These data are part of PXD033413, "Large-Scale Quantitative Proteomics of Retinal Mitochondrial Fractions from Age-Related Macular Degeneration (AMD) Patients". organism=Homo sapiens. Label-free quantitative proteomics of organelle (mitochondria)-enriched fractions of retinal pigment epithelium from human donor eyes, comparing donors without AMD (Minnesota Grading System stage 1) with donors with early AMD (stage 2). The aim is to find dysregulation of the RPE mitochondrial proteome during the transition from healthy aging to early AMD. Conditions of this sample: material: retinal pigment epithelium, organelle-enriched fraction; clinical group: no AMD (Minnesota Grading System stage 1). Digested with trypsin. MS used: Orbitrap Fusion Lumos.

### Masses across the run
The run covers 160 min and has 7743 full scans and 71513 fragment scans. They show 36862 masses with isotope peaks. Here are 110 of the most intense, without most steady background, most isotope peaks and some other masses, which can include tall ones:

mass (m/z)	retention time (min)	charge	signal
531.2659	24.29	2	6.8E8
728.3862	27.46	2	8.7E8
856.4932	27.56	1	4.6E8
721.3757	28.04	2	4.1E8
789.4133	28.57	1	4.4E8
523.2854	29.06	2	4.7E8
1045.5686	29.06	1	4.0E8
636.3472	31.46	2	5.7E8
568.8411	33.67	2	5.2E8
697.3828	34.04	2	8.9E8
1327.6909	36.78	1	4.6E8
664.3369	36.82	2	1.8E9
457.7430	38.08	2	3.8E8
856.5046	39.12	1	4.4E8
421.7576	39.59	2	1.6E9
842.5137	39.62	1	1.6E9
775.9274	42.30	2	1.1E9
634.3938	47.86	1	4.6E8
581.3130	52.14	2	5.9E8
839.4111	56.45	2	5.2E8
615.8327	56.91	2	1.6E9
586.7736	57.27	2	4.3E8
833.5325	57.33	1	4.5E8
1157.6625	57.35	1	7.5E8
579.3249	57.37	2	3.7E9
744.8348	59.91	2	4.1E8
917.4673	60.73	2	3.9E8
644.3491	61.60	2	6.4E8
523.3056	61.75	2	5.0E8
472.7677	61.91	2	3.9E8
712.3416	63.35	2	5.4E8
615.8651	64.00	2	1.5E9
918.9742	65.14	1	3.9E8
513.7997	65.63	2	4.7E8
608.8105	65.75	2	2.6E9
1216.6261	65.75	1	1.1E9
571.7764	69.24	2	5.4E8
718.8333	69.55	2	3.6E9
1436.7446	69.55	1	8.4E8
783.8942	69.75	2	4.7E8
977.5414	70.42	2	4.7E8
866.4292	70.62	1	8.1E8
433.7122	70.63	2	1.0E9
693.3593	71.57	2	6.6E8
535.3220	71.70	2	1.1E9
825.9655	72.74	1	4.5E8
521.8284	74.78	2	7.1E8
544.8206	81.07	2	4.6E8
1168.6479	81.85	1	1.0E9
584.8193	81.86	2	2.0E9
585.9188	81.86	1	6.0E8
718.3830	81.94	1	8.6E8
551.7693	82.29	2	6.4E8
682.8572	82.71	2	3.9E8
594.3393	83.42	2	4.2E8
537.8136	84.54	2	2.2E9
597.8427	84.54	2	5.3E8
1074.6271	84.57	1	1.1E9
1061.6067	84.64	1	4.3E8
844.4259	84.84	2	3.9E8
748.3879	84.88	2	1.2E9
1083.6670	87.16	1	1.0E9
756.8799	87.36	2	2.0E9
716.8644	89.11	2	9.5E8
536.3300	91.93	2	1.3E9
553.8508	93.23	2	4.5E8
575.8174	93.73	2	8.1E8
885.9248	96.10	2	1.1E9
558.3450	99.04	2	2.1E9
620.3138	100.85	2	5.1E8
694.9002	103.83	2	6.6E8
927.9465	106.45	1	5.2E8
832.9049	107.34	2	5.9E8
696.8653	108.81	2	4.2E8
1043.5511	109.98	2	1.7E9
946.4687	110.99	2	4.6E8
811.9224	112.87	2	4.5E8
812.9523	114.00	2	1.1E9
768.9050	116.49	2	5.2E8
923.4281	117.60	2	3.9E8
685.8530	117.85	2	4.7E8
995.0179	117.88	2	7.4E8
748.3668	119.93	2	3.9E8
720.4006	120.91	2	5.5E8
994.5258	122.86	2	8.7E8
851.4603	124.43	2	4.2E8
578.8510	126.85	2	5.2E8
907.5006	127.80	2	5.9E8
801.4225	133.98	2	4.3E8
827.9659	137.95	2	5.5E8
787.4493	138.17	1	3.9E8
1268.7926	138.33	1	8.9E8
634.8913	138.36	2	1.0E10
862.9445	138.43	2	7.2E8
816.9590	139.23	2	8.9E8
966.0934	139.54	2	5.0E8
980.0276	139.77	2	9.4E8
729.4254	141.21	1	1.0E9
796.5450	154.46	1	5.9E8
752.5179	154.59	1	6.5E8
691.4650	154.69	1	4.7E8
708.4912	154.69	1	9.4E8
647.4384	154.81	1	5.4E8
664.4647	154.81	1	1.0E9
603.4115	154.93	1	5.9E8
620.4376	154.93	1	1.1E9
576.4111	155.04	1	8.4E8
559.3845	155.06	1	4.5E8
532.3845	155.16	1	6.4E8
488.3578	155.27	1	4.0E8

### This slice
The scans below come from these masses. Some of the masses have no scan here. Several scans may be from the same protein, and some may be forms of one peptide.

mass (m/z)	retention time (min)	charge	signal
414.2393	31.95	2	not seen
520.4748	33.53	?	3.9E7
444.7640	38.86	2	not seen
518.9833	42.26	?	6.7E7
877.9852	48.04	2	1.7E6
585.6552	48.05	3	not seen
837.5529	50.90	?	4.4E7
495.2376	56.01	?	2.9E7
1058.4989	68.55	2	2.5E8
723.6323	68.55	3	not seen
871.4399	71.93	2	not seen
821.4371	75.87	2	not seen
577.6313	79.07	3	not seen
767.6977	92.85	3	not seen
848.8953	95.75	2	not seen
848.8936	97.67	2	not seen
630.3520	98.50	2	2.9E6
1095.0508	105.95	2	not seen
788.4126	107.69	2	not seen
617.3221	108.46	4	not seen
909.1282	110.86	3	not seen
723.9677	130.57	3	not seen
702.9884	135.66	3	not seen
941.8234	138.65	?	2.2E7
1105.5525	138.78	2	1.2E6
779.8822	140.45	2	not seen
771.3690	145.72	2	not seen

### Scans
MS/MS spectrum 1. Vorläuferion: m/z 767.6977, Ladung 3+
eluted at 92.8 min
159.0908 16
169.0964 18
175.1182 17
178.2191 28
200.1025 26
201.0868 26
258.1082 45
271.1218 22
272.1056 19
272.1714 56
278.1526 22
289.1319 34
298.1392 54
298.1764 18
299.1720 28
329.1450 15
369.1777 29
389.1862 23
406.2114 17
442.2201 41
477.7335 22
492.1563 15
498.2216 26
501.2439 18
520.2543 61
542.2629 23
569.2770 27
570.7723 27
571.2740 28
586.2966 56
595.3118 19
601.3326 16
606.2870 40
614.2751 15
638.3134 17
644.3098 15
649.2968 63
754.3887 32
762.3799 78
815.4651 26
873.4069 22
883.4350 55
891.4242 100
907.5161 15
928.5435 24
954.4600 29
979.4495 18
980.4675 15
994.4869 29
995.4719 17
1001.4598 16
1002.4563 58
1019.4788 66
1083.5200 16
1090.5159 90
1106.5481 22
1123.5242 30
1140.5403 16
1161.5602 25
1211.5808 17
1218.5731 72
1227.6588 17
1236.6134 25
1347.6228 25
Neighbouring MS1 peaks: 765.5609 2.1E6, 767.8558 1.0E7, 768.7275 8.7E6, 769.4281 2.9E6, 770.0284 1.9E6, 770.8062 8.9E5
Interpreted peaks: 278.15 (y2 +MK) | 406.21 (y3 +Q) | 520.25 (y4 +N) | 649.30 (y5 +E) | 762.38 (y6 +L) | 891.42 (y7 +E) | 1019.48 (y8 +Q) | 1090.52 (y9 +A) | 1161.56 (y10 +A) | 1218.57 (y11 +G) | 1347.62 (y12 +E) | 289.13 (b2 +C[Carbamidomethyl]K) | 586.30 (b5 +PSL) | 754.39 (b7 +PA) | 883.44 (b8 +E) | 442.22 (b8²⁺) | 954.46 (b9 +A) | 477.73 (b9²⁺) | 1083.52 (b10 +E) | 542.26 (b10²⁺) | 1140.54 (b11 +G) | 570.77 (b11²⁺) | 1211.58 (b12 +A) | 606.29 (b12²⁺) | 389.19 (y3-NH3) | 873.41 (y7-H2O) | 1001.46 (y8-H2O) | 1002.46 (y8-NH3) | 501.24 (y8-H2O²⁺) | 271.12 (b2-H2O) | 272.11 (b2-NH3) | 569.28 (b5-NH3) | 1123.52 (b11-NH3) | 169.10 (internal-PA) | 200.10 (internal-AQ) | 201.09 (internal-AE) | 258.11 (internal-QE) | 298.14 (internal-PAE) | 298.18 (internal-PSL) | 329.15 (internal-AQE) | 369.18 (internal-PAEA) | 498.22 (internal-PAEAE) | 595.31 (internal-PSLPAE) | 571.27 (b11²⁺ M+1)
Peptide: C[Carbamidomethyl]KPSLPAEAEGAAQELENQMK
Probability correct: 99%
From: Transmembrane protein 120A (TMEM120A, Q9BXJ8)

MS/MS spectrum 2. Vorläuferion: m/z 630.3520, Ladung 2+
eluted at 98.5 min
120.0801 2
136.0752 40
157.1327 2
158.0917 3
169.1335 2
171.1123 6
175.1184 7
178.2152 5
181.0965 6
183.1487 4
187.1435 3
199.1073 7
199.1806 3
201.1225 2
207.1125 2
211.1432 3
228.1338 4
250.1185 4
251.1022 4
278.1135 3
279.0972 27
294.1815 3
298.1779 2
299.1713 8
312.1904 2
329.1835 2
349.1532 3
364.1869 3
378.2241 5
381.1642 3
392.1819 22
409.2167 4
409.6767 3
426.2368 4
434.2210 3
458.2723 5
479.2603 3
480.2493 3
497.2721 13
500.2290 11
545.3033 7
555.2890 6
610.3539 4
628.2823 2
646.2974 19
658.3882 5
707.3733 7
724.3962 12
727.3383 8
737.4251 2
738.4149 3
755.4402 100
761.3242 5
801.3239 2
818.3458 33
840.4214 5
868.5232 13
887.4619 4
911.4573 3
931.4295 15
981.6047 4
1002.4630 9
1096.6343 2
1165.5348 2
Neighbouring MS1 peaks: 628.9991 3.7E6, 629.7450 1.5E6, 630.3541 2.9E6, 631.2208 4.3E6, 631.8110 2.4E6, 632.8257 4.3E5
Interpreted peaks: 175.12 (y1 +R) | 458.27 (y4 +PVS) | 545.30 (y5 +S) | 658.39 (y6 +L) | 755.44 (y7 +P) | 378.22 (y7²⁺) | 868.52 (y8 +L) | 981.60 (y9 +I) | 1096.63 (y10 +D) | 279.10 (b2 +YD) | 392.18 (b3 +I) | 158.09 (y1-NH3) | 737.43 (y7-H2O) | 738.41 (y7-NH3) | 251.10 (a2) | 364.19 (a3) | 183.15 (internal-LP-CO) | 201.12 (internal-LS) | 211.14 (internal-LP) | 298.18 (internal-PLS) | 136.08 (imm Y)
Peptide: YDILPLSPVSR
Probability correct: 99%
From: CTD nuclear envelope phosphatase 1 (CTDNEP1, O95476)

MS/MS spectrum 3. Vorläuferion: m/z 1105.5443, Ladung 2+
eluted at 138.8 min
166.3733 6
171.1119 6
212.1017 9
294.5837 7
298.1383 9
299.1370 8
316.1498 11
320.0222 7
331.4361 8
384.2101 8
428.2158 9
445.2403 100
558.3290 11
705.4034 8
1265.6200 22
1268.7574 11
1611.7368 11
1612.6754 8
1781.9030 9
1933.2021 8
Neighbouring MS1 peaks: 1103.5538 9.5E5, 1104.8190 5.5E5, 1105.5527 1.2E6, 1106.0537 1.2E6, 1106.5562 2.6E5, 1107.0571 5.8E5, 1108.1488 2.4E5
Interpreted peaks: 445.24 (y4) | 558.33 (y5 +I) | 705.40 (y6 +F) | 1265.62 (y11) | 1611.74 (y14 +C[Carbamidomethyl]SV) | 316.15 (b3 +LDS) | 428.22 (y4-NH3) | 298.14 (b3-H2O) | 171.11 (internal-LG) | 212.10 (internal-PN) | 299.14 (internal-PNS)
Peptide: LDSLGLC[Carbamidomethyl]SVSC[Carbamidomethyl]ALEFIPNSK
Probability correct: 90%
From: Translational activator of cytochrome c oxidase 1 (TACO1, Q9BSH4)

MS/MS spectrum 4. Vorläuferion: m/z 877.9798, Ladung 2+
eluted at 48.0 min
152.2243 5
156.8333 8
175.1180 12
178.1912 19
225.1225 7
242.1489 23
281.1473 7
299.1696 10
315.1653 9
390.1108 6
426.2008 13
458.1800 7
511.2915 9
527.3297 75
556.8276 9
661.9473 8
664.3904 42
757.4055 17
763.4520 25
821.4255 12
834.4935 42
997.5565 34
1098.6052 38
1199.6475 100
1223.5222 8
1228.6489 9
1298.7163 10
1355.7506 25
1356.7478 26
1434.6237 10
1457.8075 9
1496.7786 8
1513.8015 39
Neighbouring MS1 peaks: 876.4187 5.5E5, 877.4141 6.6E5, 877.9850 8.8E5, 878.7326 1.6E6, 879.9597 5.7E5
Interpreted peaks: 175.12 (y1 +R) | 527.33 (y5) | 664.39 (y6 +H) | 763.45 (y7 +V) | 834.49 (y8 +A) | 997.56 (y9 +Y) | 1098.61 (y10 +T) | 1199.65 (y11 +T) | 1298.72 (y12 +V) | 1355.75 (y13 +G) | 1513.80 (y15 +GT) | 757.41 (y15²⁺) | 821.43 (y16²⁺ +Q) | 242.15 (b2 +LQ) | 299.17 (b3 +G) | 1228.65 (b12) | 1496.78 (y15-NH3) | 225.12 (b2-NH3) | 315.17 (internal-GTGV) | 1356.75 (y13 M+1)
Peptide: LQGTGVTTYAVHPGVVR
Probability correct: 99%
From: Retinol dehydrogenase 12 (RDH12, Q96NR8)

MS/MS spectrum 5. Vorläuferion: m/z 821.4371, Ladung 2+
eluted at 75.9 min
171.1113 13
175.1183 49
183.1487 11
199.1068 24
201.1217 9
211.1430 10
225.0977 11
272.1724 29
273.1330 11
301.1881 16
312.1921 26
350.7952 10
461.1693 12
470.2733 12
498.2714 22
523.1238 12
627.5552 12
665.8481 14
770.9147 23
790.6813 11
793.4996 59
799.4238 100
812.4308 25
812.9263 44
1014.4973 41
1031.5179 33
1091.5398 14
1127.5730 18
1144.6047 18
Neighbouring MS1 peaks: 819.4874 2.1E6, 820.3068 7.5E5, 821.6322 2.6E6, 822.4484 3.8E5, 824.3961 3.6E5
Interpreted peaks: 175.12 (y1 +R) | 1031.52 (y10) | 1144.60 (y11 +I) | 665.85 (y12²⁺ +W) | 770.91 (y14²⁺ +PL) | 199.11 (b2 +TP) | 312.19 (b3 +L) | 498.27 (b4 +W) | 1014.50 (y10-NH3) | 1127.57 (y11-NH3) | 171.11 (a2) | 470.27 (a4) | 812.43 (p-H2O²⁺) | 812.93 (p-NH3²⁺) | 183.15 (internal-PL-CO) | 211.14 (internal-PL)
Peptide: TPLWIGLAGEEGSRR
Probability correct: 90%
From: C-type mannose receptor 2 (MRC2, Q9UBG0)

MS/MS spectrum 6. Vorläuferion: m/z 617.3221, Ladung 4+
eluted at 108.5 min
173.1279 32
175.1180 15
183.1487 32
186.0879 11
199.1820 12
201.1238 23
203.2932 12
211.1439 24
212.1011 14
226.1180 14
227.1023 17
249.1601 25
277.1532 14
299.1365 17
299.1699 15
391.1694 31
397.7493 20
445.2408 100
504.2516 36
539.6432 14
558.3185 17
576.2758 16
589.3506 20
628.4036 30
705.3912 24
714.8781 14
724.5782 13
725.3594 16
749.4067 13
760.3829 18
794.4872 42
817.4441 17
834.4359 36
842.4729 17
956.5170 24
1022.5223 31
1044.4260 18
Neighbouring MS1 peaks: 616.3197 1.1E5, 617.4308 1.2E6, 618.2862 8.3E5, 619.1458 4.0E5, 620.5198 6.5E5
Relative to scan 3, the neutral mass is about 256.19 Da heavier. Shared peaks include that scan's y4, y5 and y6.
Interpreted peaks: 445.24 (y4) | 558.32 (y5 +I) | 705.39 (y6 +F) | 834.44 (y7 +E) | 760.38 (b14²⁺) | 299.14 (internal-PNS)
Peptide: KKLDSLGLC[Carbamidomethyl]SVSC[Carbamidomethyl]ALEFIPNSK
Probability correct: 60%
From: Translational activator of cytochrome c oxidase 1 (TACO1, Q9BSH4), if the peptide is right

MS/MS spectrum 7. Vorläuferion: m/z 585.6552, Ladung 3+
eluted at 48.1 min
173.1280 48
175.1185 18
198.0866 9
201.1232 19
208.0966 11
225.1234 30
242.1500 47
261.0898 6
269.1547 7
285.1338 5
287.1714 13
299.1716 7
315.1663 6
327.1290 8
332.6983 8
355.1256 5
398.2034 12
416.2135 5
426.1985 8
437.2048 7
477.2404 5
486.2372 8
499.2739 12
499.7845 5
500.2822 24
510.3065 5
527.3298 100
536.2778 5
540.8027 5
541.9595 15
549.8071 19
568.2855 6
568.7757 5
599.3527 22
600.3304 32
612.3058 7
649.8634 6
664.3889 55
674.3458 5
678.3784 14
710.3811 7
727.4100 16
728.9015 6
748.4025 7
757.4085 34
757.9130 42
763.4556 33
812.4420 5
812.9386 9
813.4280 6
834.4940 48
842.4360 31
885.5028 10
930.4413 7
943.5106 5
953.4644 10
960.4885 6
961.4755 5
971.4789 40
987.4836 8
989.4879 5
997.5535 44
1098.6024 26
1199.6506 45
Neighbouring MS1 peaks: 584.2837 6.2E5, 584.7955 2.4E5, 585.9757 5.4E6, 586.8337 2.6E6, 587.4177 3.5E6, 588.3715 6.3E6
Same neutral mass as scan 4, in a different charge state and at about the same time. Recurring here: scan 4's y5, y6, y7, y8, y9, y10, y11 and y15²⁺.
Interpreted peaks: 175.12 (y1 +R) | 527.33 (y5) | 664.39 (y6 +H) | 332.70 (y6²⁺) | 763.46 (y7 +V) | 834.49 (y8 +A) | 997.55 (y9 +Y) | 1098.60 (y10 +T) | 549.81 (y10²⁺) | 1199.65 (y11 +T) | 600.33 (y11²⁺) | 649.86 (y12²⁺ +V) | 678.38 (y13²⁺ +G) | 728.90 (y14²⁺ +T) | 757.41 (y15²⁺ +G) | 242.15 (b2 +LQ) | 299.17 (b3 +G) | 510.31 (y5-NH3) | 540.80 (y10-H2O²⁺) | 748.40 (y15-H2O²⁺) | 225.12 (b2-NH3) | 173.13 (internal-VT-CO) | 201.12 (internal-VT) | 315.17 (internal-GTGV) | 437.20 (internal-TTYA) | 757.91 (y15²⁺ M+1)
Peptide: LQGTGVTTYAVHPGVVR
Probability correct: 99%
From: Retinol dehydrogenase 12 (RDH12, Q96NR8)

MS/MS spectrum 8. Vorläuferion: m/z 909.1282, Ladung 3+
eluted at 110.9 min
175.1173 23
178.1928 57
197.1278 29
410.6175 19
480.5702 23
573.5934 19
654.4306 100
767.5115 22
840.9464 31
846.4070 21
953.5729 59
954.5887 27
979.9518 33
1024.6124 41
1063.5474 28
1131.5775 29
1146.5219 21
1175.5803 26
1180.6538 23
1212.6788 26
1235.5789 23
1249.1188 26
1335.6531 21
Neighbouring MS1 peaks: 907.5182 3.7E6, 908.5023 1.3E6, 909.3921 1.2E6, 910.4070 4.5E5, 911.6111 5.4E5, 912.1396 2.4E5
Interpreted peaks: 175.12 (y1 +R) | 654.43 (y6) | 767.51 (y7 +I) | 953.57 (y9 +GE) | 1024.61 (y10 +A) | 1212.68 (y12 +ST) | 840.95 (y16²⁺) | 1131.58 (y21²⁺) | 979.95 (b18²⁺) | 1175.58 (b22-NH3²⁺) | 197.13 (internal-PV)
Peptide: KTFSHELSDFGLESTAGEIPVVAIR with a sodium ion in place of a proton (+21.982 Da); the site is not settled
Probability correct: 40%
From: Protein disulfide-isomerase A3 (PDIA3, P30101), if the peptide is right

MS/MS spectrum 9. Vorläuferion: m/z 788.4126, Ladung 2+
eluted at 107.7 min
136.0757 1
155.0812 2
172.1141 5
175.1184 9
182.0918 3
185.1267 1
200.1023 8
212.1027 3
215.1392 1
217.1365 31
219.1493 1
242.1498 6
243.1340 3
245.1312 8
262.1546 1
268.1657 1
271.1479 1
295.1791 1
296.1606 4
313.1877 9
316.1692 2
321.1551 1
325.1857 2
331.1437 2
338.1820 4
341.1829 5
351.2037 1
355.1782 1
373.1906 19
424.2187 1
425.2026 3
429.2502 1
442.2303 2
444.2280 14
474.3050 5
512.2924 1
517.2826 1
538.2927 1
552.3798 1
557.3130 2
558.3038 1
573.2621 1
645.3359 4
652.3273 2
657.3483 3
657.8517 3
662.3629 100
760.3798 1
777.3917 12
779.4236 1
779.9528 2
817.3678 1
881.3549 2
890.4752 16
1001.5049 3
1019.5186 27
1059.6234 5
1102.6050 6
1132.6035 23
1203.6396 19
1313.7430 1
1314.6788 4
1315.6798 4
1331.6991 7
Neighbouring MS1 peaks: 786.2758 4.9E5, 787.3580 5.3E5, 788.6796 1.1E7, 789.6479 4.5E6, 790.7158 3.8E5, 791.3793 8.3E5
Interpreted peaks: 175.12 (y1 +R) | 338.18 (y2 +Y) | 662.36 (y5 +PNL) | 777.39 (y6 +D) | 890.48 (y7 +L) | 1019.52 (y8 +E) | 1132.60 (y9 +L) | 1203.64 (y10 +A) | 1331.70 (y11 +Q) | 245.13 (b2 +MI) | 373.19 (b3 +Q) | 444.23 (b4 +A) | 557.31 (b5 +L) | 321.16 (y2-NH3) | 645.34 (y5-NH3) | 1001.50 (y8-H2O) | 1314.68 (y11-NH3) | 657.35 (y11-H2O²⁺) | 355.18 (b3-H2O) | 217.14 (a2) | 200.10 (internal-QA) | 212.10 (internal-PN) | 215.14 (internal-LE-CO) | 242.15 (internal-IQ) | 243.13 (internal-LE) | 313.19 (internal-IQA) | 325.19 (internal-PNL) | 442.23 (internal-QALE) | 136.08 (imm Y) | 657.85 (y11-H2O²⁺ M+1) | 1315.68 (y11-NH3 M+1)
Peptide: MIQALELDPNLYR
Probability correct: 99%
From: Myosin-14 (MYH14, Q7Z406)

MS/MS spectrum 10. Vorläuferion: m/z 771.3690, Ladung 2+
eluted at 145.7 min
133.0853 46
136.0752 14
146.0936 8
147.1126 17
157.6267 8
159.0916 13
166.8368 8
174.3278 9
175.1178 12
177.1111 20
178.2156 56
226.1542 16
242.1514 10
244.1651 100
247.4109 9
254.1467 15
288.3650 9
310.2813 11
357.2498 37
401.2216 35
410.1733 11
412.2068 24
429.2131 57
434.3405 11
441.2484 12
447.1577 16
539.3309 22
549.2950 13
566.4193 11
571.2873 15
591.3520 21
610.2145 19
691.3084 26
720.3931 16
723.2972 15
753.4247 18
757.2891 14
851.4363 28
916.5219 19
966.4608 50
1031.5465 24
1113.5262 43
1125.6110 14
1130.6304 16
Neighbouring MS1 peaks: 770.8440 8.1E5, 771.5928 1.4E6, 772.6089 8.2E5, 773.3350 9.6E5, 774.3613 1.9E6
Interpreted peaks: 147.11 (y1 +K) | 244.17 (y2 +P) | 357.25 (y3 +L) | 591.35 (y5 +AY) | 720.39 (y6 +E) | 851.44 (y7 +M) | 966.46 (y8 +D) | 1113.53 (y9 +F) | 429.21 (b4) | 691.31 (b6 +FD) | 226.15 (y2-H2O) | 254.15 (a3) | 401.22 (a4) | 410.17 (internal-FFD) | 447.16 (internal-DMEA) | 136.08 (imm Y)
Peptide: [Gln->pyro-Glu]-QGLFFDMEAYLPK
Probability correct: 99%
From: Transmembrane protein 120A (TMEM120A, Q9BXJ8)

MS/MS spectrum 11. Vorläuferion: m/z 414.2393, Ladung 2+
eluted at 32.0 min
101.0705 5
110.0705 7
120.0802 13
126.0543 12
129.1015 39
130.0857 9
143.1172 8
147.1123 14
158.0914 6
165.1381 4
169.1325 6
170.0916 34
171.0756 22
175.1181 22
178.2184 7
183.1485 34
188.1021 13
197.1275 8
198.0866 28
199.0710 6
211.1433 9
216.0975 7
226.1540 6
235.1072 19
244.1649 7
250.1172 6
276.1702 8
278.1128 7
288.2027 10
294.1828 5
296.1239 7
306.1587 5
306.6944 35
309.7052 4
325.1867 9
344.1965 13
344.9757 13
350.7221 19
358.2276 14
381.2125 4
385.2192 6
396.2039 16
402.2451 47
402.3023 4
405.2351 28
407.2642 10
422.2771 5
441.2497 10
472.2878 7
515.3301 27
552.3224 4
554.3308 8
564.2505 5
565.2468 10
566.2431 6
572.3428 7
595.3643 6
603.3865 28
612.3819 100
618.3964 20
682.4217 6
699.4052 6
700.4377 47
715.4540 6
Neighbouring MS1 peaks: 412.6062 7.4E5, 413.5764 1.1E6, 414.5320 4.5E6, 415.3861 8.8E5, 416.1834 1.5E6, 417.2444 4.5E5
Interpreted peaks: 175.12 (y1 +R) | 288.20 (y2 +I) | 402.25 (y3 +N) | 515.33 (y4 +I) | 612.38 (y5 +P) | 306.69 (y5²⁺) | 216.10 (b2 +QS) | 158.09 (y1-NH3) | 385.22 (y3-NH3) | 198.09 (b2-H2O) | 199.07 (b2-NH3) | 296.12 (b3-NH3) | 101.07 (a1) | 188.10 (a2) | 405.24 (p-H2O²⁺) | 325.19 (internal-PIN)
Peptide: QSPINIR
Probability correct: 99%
From: Carbonic anhydrase 5B, mitochondrial (CA5B, Q9Y2D0)
Apparently also in the isolation window: KPPVFLK, 2+, precursor 414.77. Ions: 147.11 (y1) | 226.15 (b2) | 407.26 (y3) | 422.28 (b4) | 603.39 (y5) | 700.44 (y6)

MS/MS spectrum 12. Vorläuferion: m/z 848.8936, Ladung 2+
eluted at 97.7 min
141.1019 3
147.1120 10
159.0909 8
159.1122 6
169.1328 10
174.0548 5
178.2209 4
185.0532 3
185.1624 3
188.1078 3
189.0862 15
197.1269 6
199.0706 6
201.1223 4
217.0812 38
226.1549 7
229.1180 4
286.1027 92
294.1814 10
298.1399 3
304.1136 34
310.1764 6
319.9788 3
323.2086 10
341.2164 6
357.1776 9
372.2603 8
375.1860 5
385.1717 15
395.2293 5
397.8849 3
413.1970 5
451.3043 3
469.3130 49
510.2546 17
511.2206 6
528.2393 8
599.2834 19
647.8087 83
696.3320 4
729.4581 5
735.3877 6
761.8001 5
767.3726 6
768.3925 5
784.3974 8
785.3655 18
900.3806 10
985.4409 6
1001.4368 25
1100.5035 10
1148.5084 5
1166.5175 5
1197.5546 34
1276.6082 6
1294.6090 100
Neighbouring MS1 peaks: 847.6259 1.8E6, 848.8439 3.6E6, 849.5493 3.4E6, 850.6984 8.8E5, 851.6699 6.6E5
Interpreted peaks: 147.11 (y1 +K) | 310.18 (y2 +Y) | 528.24 (y3 +W[Dioxidation]) | 599.28 (y4 +A) | 785.37 (y5 +W) | 900.38 (y6 +D) | 1001.44 (y7 +T) | 1100.50 (y8 +V) | 1197.55 (y9 +P) | 1294.61 (y10 +P) | 647.81 (y10²⁺) | 217.08 (b2 +SE) | 304.11 (b3 +S) | 511.22 (y3-NH3) | 1276.61 (y10-H2O) | 199.07 (b2-H2O) | 286.10 (b3-H2O) | 385.17 (b4-H2O) | 189.09 (a2) | 169.13 (internal-VP-CO) | 197.13 (internal-VP) | 201.12 (internal-VT) | 294.18 (internal-VPP) | 395.23 (internal-PPVT) | 510.25 (internal-PPVTD) | 696.33 (internal-PPVTDW) | 159.09 (imm W)
Peptide: SESVPPVTDWAW[Dioxidation]YK
Probability correct: 90%
From: Basigin (BSG, P35613)

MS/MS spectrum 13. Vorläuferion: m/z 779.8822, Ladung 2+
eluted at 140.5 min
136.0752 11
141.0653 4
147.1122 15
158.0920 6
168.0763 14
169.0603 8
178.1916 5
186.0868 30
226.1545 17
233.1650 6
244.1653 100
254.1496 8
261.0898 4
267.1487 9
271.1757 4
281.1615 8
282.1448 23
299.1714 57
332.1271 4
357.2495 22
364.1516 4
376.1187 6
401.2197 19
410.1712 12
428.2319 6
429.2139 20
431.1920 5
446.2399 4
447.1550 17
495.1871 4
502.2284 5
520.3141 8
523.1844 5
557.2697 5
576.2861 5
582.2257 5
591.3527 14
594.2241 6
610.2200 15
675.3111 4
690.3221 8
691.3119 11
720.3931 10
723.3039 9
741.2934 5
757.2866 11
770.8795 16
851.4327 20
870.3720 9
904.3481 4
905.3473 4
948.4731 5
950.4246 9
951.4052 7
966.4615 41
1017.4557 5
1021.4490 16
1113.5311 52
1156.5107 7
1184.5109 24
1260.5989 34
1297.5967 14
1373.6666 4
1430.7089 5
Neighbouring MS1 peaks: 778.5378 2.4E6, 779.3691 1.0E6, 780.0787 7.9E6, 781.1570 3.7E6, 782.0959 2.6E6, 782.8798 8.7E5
Relative to scan 10, this peptide measures about 17.03 Da heavier. Shared peaks include scan 10's y1, y2, y3, y5, y6, y7, y8 and y9. Moved by the same mass: scan 10's b4 to 446.24.
Interpreted peaks: 147.11 (y1 +K) | 244.17 (y2 +P) | 357.25 (y3 +L) | 520.31 (y4 +Y) | 591.35 (y5 +A) | 720.39 (y6 +E) | 851.43 (y7 +M) | 966.46 (y8 +D) | 1113.53 (y9 +F) | 557.27 (y9²⁺) | 1260.60 (y10 +F) | 1373.67 (y11 +L) | 1430.71 (y12 +G) | 186.09 (b2 +QG) | 299.17 (b3 +L) | 446.24 (b4 +F) | 226.15 (y2-H2O) | 168.08 (b2-H2O) | 169.06 (b2-NH3) | 281.16 (b3-H2O) | 282.14 (b3-NH3) | 428.23 (b4-H2O) | 429.21 (b4-NH3) | 576.29 (b5-NH3) | 690.32 (b6-H2O) | 691.31 (b6-NH3) | 1021.45 (b9-H2O) | 1184.51 (b10-H2O) | 1297.60 (b11-H2O) | 158.09 (a2) | 271.18 (a3) | 770.88 (p-H2O²⁺) | 261.09 (internal-ME) | 332.13 (internal-MEA) | 364.15 (internal-EAY) | 376.12 (internal-DME) | 410.17 (internal-FFD) | 447.16 (internal-DMEA) | 495.19 (internal-MEAY) | 523.18 (internal-FDME) | 136.08 (imm Y)
Peptide: QGLFFDMEAYLPK
Probability correct: 99%
From: Transmembrane protein 120A (TMEM120A, Q9BXJ8)

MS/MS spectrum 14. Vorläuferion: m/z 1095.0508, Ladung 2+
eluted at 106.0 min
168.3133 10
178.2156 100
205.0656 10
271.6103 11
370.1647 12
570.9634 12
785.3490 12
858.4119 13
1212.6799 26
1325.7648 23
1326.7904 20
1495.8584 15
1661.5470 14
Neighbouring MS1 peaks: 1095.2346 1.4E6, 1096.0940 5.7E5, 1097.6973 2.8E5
Interpreted peaks: 1212.68 (y10) | 1325.76 (y11 +I) | 1495.86 (y13 +GI)
Peptide: YDDNGEGIILFRPSHLTNK
Probability correct: 60%
From: Protein disulfide-isomerase A3 (PDIA3, P30101), if the peptide is right

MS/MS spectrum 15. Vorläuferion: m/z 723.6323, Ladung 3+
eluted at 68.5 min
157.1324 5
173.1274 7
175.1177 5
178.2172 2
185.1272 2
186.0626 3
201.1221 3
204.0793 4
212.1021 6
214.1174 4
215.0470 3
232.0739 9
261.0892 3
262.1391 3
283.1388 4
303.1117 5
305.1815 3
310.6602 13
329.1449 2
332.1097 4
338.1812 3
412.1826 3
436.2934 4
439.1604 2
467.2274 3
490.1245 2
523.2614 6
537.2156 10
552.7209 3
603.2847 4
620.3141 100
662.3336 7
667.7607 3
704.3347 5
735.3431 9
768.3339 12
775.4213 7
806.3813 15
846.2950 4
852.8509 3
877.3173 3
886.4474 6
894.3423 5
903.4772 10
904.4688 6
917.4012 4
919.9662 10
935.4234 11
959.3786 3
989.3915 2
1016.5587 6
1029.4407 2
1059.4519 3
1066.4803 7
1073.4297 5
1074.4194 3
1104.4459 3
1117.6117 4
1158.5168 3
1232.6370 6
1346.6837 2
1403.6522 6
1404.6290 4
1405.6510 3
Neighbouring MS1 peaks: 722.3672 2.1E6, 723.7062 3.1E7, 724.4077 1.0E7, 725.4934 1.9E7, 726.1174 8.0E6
Interpreted peaks: 175.12 (y1 +R) | 338.18 (y2 +Y) | 523.26 (y4 +GQ) | 262.14 (y4²⁺) | 620.31 (y5 +P) | 310.66 (y5²⁺) | 735.34 (y6 +D) | 806.38 (y7 +A) | 935.42 (y8 +E) | 1066.48 (y9 +M) | 467.23 (b4) | 989.39 (b8) | 603.28 (y5-NH3) | 917.40 (y8-H2O) | 261.09 (internal-ME) | 283.14 (internal-PGQ)
Peptide: SELHIENLNMEADPGQYR + an iron(III) ion in place of three protons (+52.911 Da) (site open)
Probability correct: 90%
From: Basigin (BSG, P35613)

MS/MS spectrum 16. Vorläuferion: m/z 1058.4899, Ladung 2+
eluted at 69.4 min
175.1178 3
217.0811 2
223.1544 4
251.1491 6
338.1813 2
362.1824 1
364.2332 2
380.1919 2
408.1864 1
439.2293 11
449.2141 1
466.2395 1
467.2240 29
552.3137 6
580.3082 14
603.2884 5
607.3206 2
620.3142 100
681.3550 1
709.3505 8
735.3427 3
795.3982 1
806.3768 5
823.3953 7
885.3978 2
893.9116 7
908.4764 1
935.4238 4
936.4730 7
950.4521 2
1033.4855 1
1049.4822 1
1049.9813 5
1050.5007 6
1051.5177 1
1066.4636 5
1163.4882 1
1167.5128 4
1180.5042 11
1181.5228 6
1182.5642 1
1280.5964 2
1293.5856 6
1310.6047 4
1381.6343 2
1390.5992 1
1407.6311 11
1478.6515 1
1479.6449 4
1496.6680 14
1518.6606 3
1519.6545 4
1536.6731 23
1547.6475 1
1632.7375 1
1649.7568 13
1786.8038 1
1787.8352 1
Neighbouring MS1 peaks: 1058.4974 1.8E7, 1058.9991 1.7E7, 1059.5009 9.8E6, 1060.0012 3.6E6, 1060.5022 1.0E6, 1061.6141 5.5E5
Compared with scan 15, this peptide measures about 52.91 Da lighter. The peaks in common include that scan's b4, y1, y2, y5, y6, y7, y8 and y9. Moved by the same mass: scan 15's b8 to 936.47.
Interpreted peaks: 175.12 (y1 +R) | 338.18 (y2 +Y) | 466.24 (y3 +Q) | 620.31 (y5 +PG) | 735.34 (y6 +D) | 806.38 (y7 +A) | 935.42 (y8 +E) | 1066.46 (y9 +M) | 1180.50 (y10 +N) | 1293.59 (y11 +L) | 1407.63 (y12 +N) | 1536.67 (y13 +E) | 1649.76 (y14 +I) | 1786.80 (y15 +H) | 893.91 (y15²⁺) | 950.45 (y16²⁺ +L) | 217.08 (b2 +SE) | 467.22 (b4 +LH) | 580.31 (b5 +I) | 709.35 (b6 +E) | 823.40 (b7 +N) | 936.47 (b8 +L) | 1310.60 (b11 +NME) | 1381.63 (b12 +A) | 1496.67 (b13 +D) | 603.29 (y5-NH3) | 1163.49 (y10-NH3) | 1390.60 (y12-NH3) | 1518.66 (y13-H2O) | 1519.65 (y13-NH3) | 885.40 (y15-NH3²⁺) | 449.21 (b4-H2O) | 1033.49 (b9-NH3) | 1478.65 (b13-H2O) | 1479.64 (b13-NH3) | 1632.74 (b15-H2O) | 439.23 (a4) | 552.31 (a5) | 681.36 (a6) | 795.40 (a7) | 908.48 (a8) | 1049.48 (p-H2O²⁺) | 1049.98 (p-NH3²⁺) | 223.15 (internal-LH-CO) | 251.15 (internal-LH) | 362.18 (internal-ELH-H2O) | 364.23 (internal-LHI) | 380.19 (internal-ELH)
Peptide: SELHIENLNMEADPGQYR
Probability correct: 99%
From: Basigin (BSG, P35613)

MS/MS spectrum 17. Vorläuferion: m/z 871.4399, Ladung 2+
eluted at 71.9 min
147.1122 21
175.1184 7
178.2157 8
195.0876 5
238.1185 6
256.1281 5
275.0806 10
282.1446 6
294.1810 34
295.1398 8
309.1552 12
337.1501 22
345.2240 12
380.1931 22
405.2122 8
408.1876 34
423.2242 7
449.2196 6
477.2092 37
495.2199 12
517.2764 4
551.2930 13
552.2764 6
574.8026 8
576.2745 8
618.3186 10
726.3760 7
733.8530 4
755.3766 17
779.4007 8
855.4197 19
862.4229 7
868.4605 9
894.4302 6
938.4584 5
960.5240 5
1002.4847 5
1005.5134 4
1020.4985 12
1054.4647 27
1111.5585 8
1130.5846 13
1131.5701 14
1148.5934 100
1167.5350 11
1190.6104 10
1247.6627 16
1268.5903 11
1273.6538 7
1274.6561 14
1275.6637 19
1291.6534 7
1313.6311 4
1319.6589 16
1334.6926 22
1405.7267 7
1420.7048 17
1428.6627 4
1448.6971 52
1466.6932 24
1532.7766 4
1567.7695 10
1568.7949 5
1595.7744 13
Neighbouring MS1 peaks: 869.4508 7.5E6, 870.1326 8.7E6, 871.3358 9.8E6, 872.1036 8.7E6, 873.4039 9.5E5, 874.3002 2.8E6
Interpreted peaks: 147.11 (y1 +K) | 294.18 (y2 +F) | 423.22 (y3 +E) | 938.46 (y7) | 1148.59 (y9 +PL) | 574.80 (y9²⁺) | 1247.66 (y10 +V) | 1334.69 (y11 +S) | 1405.73 (y12 +A) | 337.15 (b4) | 408.19 (b5 +A) | 495.22 (b6 +S) | 960.52 (b10) | 1190.61 (b12 +TE) | 1319.66 (b13 +E) | 1448.70 (b14 +E) | 1595.77 (b15 +F) | 405.21 (y3-H2O) | 1130.58 (y9-H2O) | 1131.57 (y9-NH3) | 477.21 (b6-H2O) | 576.27 (b7-H2O) | 309.16 (a4) | 380.19 (a5) | 1420.70 (a14) | 1567.77 (a15) | 238.12 (internal-PAS-H2O) | 256.13 (internal-PAS) | 726.38 (internal-PLRTEE)
Peptide: [Gln->pyro-Glu]-QAGPASVPLRTEEEFK
Probability correct: 99%
From: Protein disulfide-isomerase A3 (PDIA3, P30101)
Apparently also in the isolation window: NC[Carbamidomethyl]PTTIC[Carbamidomethyl]DLDTQFR, 2+, precursor 870.89. Ions: 175.12 (y1) | 275.08 (b2) | 551.29 (y4) | 779.40 (y6) | 894.43 (y7) | 1054.46 (y8) | 1268.59 (y10) | 1466.69 (y12)

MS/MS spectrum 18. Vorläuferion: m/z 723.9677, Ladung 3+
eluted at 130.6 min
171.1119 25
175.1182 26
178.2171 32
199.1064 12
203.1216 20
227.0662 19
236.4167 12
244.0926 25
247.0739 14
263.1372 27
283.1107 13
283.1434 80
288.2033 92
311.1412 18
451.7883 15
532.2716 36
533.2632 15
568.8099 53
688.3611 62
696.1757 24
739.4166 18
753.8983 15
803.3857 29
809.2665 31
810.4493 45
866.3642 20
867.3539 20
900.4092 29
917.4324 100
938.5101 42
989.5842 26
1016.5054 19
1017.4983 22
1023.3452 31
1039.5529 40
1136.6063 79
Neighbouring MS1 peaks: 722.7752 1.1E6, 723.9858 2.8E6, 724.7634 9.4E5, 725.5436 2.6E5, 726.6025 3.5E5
Interpreted peaks: 175.12 (y1 +R) | 288.20 (y2 +L) | 532.27 (y4 +ED) | 688.36 (y6 +GV) | 803.39 (y7 +D) | 917.43 (y8 +N) | 1016.51 (y9 +V) | 244.09 (b2 +DQ) | 696.18 (b6) | 809.27 (b7 +L) | 1023.35 (b9 +VD) | 900.41 (y8-NH3) | 227.07 (b2-NH3) | 247.07 (internal-DM)
Peptide: DQQEAALVDMVNDGVEDLR and an iron(III) ion in place of three protons (+52.911 Da), position not fixed by the fragments
Probability correct: 90%
From: Glutathione S-transferase P (GSTP1, P09211)

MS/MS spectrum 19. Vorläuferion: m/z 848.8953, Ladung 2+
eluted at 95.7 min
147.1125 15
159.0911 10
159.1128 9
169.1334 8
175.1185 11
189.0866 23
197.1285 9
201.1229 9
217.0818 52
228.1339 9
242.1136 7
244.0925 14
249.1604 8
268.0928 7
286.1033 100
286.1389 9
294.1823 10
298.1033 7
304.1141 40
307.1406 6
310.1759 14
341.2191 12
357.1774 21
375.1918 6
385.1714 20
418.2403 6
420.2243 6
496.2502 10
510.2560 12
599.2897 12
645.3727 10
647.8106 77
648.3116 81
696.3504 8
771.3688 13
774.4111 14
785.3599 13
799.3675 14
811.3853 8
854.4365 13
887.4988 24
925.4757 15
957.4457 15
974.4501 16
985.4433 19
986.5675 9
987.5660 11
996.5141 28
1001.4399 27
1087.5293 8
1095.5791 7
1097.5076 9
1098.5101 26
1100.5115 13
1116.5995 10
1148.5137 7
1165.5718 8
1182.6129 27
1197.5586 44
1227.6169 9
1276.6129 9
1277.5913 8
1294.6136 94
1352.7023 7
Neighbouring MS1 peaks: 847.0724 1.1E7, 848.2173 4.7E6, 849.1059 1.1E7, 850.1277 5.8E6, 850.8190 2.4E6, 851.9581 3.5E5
Interpreted peaks: 147.11 (y1 +K) | 310.18 (y2 +Y) | 496.25 (y3 +W) | 785.36 (y5 +W[Dioxidation]A) | 1001.44 (y7 +TD) | 1100.51 (y8 +V) | 1197.56 (y9 +P) | 599.29 (y9²⁺) | 1294.61 (y10 +P) | 647.81 (y10²⁺) | 217.08 (b2 +SE) | 304.11 (b3 +S) | 696.35 (b7) | 1276.61 (y10-H2O) | 1277.59 (y10-NH3) | 286.10 (b3-H2O) | 385.17 (b4-H2O) | 189.09 (a2) | 169.13 (internal-VP-CO) | 197.13 (internal-VP) | 201.12 (internal-VT) | 294.18 (internal-VPP) | 510.26 (internal-PPVTD) | 159.09 (imm W) | 648.31 (y10²⁺ M+1)
Peptide: SESVPPVTDW[Dioxidation]AWYK
Probability correct: 45%
Other possibilities: SESVPPVTDWAW[Dioxidation]YK, probability 40%
Same sequence; the site is what is uncertain.
From: Basigin (BSG, P35613), if the peptide is right

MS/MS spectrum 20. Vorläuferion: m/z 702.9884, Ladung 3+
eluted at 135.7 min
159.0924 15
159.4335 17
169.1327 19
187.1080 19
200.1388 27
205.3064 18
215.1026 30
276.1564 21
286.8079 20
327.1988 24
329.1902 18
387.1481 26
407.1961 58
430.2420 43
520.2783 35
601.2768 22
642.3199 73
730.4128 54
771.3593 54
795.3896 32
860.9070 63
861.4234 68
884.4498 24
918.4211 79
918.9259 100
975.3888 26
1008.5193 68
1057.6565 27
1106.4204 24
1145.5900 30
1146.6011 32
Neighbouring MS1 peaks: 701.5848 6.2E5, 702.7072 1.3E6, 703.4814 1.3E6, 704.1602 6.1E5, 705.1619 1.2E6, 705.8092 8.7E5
Interpreted peaks: 276.16 (y2 +EK) | 407.20 (y3 +M) | 520.28 (y4 +L) | 730.41 (y6 +PI) | 1008.52 (y8 +FM) | 1145.59 (y9 +H) | 795.39 (y13²⁺) | 860.91 (y14²⁺ +M) | 918.42 (y15²⁺ +D) | 387.15 (b4) | 918.93 (y15²⁺ M+1) | 1146.60 (y9 M+1)
Peptide: GDVDMSEVEHFMPILMEK
Probability correct: 99%
From: AP-1 complex subunit mu-1 (AP1M1, Q9BXS5)

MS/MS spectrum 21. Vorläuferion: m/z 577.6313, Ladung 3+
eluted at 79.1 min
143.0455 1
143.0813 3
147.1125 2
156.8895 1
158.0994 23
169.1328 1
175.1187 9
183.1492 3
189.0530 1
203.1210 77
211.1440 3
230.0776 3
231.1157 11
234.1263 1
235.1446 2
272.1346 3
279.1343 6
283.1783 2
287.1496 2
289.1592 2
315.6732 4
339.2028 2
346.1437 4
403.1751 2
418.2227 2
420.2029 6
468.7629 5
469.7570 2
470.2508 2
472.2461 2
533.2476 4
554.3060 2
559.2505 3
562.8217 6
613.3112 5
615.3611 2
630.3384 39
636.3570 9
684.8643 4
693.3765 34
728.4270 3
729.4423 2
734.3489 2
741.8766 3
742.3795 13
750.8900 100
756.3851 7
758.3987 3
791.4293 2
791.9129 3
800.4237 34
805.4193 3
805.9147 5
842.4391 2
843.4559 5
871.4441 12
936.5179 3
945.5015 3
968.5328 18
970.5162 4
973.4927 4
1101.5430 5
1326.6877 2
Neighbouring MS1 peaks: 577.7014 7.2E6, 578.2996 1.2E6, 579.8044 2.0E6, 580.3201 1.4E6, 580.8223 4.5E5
Interpreted peaks: 175.12 (y1 +R) | 289.16 (y2 +N) | 420.20 (y3 +M) | 630.34 (y5 +PL) | 315.67 (y5²⁺) | 758.40 (y6 +Q) | 968.53 (y8 +PL) | 562.82 (y9²⁺ +R) | 636.36 (y10²⁺ +F) | 693.38 (y11²⁺ +N) | 750.89 (y12²⁺ +D) | 800.42 (y13²⁺ +V) | 231.12 (b2 +MV) | 346.14 (b3 +D) | 973.49 (b8) | 1101.54 (b9 +Q) | 272.13 (y2-NH3) | 403.18 (y3-NH3) | 613.31 (y5-NH3) | 554.31 (y9-NH3²⁺) | 684.86 (y11-NH3²⁺) | 742.38 (y12-NH3²⁺) | 791.91 (y13-NH3²⁺) | 203.12 (a2) | 945.50 (a8) | 183.15 (internal-PL-CO) | 211.14 (internal-PL) | 230.08 (internal-DN) | 339.20 (internal-PLQ) | 418.22 (internal-NFR) | 533.25 (internal-DNFR)
Peptide: MVDNFRPLQPLMNR
Probability correct: 99%
From: Carbonic anhydrase 5B, mitochondrial (CA5B, Q9Y2D0)

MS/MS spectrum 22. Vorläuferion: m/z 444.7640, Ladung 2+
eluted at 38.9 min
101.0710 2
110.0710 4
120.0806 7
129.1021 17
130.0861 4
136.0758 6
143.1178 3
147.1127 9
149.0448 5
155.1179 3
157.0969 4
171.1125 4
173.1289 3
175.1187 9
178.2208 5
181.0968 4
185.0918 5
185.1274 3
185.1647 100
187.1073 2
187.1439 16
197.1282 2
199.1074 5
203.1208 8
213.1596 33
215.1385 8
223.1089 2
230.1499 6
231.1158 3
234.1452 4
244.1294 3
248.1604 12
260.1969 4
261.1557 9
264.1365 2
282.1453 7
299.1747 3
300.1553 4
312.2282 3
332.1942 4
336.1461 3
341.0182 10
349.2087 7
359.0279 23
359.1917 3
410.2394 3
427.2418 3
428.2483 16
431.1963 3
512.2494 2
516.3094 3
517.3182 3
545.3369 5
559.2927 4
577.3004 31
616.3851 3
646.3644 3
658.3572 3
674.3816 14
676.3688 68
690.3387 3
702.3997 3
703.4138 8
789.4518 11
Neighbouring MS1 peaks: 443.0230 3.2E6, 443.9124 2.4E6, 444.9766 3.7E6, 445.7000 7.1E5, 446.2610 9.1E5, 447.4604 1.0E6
Interpreted peaks: 147.11 (y1 +K) | 248.16 (y2 +T) | 349.21 (y3 +T) | 577.30 (y5 +MP) | 676.37 (y6 +V) | 789.45 (y7 +I) | 213.16 (b2 +VI) | 312.23 (b3 +V) | 129.10 (y1-H2O) | 130.09 (y1-NH3) | 230.15 (y2-H2O) | 428.25 (y4-H2O) | 559.29 (y5-H2O) | 658.36 (y6-H2O) | 185.16 (a2) | 171.11 (internal-PT-CO) | 181.10 (internal-PT-H2O) | 199.11 (internal-PT) | 203.12 (internal-VM-CO) | 231.12 (internal-VM) | 282.15 (internal-PTT-H2O) | 300.16 (internal-PTT) | 431.20 (internal-MPTT)
Peptide: VIVMPTTK
Probability correct: 99%
From: Isoleucine--tRNA ligase, mitochondrial (IARS2, Q9NSE4)

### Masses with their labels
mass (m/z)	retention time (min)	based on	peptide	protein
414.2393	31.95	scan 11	QSPINIR	CA5B
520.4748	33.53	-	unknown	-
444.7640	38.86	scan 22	VIVMPTTK	IARS2
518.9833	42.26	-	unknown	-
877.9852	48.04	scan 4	LQGTGVTTYAVHPGVVR	RDH12
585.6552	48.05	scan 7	LQGTGVTTYAVHPGVVR	RDH12
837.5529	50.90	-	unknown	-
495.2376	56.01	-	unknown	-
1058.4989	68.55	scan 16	SELHIENLNMEADPGQYR	BSG
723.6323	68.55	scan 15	SELHIENLNMEADPGQYR plus an iron(III) ion in place of three protons (+52.911 Da), site not determined	BSG
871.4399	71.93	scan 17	[Gln->pyro-Glu]-QAGPASVPLRTEEEFK	PDIA3
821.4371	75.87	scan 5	TPLWIGLAGEEGSRR	MRC2
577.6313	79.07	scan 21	MVDNFRPLQPLMNR	CA5B
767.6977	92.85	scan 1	C[Carbamidomethyl]KPSLPAEAEGAAQELENQMK	TMEM120A
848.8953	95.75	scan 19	SESVPPVTDW[Dioxidation]AWYK (only a guess)	BSG, if the peptide is right
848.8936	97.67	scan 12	SESVPPVTDWAW[Dioxidation]YK	BSG
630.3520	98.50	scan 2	YDILPLSPVSR	CTDNEP1
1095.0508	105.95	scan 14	YDDNGEGIILFRPSHLTNK (uncertain)	PDIA3, if the peptide is right
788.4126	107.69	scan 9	MIQALELDPNLYR	MYH14
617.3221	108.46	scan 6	KKLDSLGLC[Carbamidomethyl]SVSC[Carbamidomethyl]ALEFIPNSK (uncertain)	TACO1, if the peptide is right
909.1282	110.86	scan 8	KTFSHELSDFGLESTAGEIPVVAIR + a sodium ion in place of a proton (+21.982 Da) (site open) (only a guess)	PDIA3, if the peptide is right
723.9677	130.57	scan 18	DQQEAALVDMVNDGVEDLR and an iron(III) ion in place of three protons (+52.911 Da), position not fixed by the fragments	GSTP1
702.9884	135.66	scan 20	GDVDMSEVEHFMPILMEK	AP1M1
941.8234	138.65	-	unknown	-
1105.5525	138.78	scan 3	LDSLGLC[Carbamidomethyl]SVSC[Carbamidomethyl]ALEFIPNSK	TACO1
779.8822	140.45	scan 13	QGLFFDMEAYLPK	TMEM120A
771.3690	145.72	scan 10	[Gln->pyro-Glu]-QGLFFDMEAYLPK	TMEM120A

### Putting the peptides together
- Scans 1, 10 and 13: 2 peptides of Transmembrane protein 120A (TMEM120A, Q9BXJ8). These scans cover residues 68-88 and 91-103 of its 343 residues.
- Scans 11 and 21: 2 peptides of Carbonic anhydrase 5B, mitochondrial (CA5B, Q9Y2D0). These scans cover residues 64-70 and 277-290 of its 317 residues.
- Scans 12, 15 and 16: 2 peptides of Basigin (BSG, P35613). These scans cover residues 244-257 and 283-300 of its 385 residues. Scan 19 may belong here too.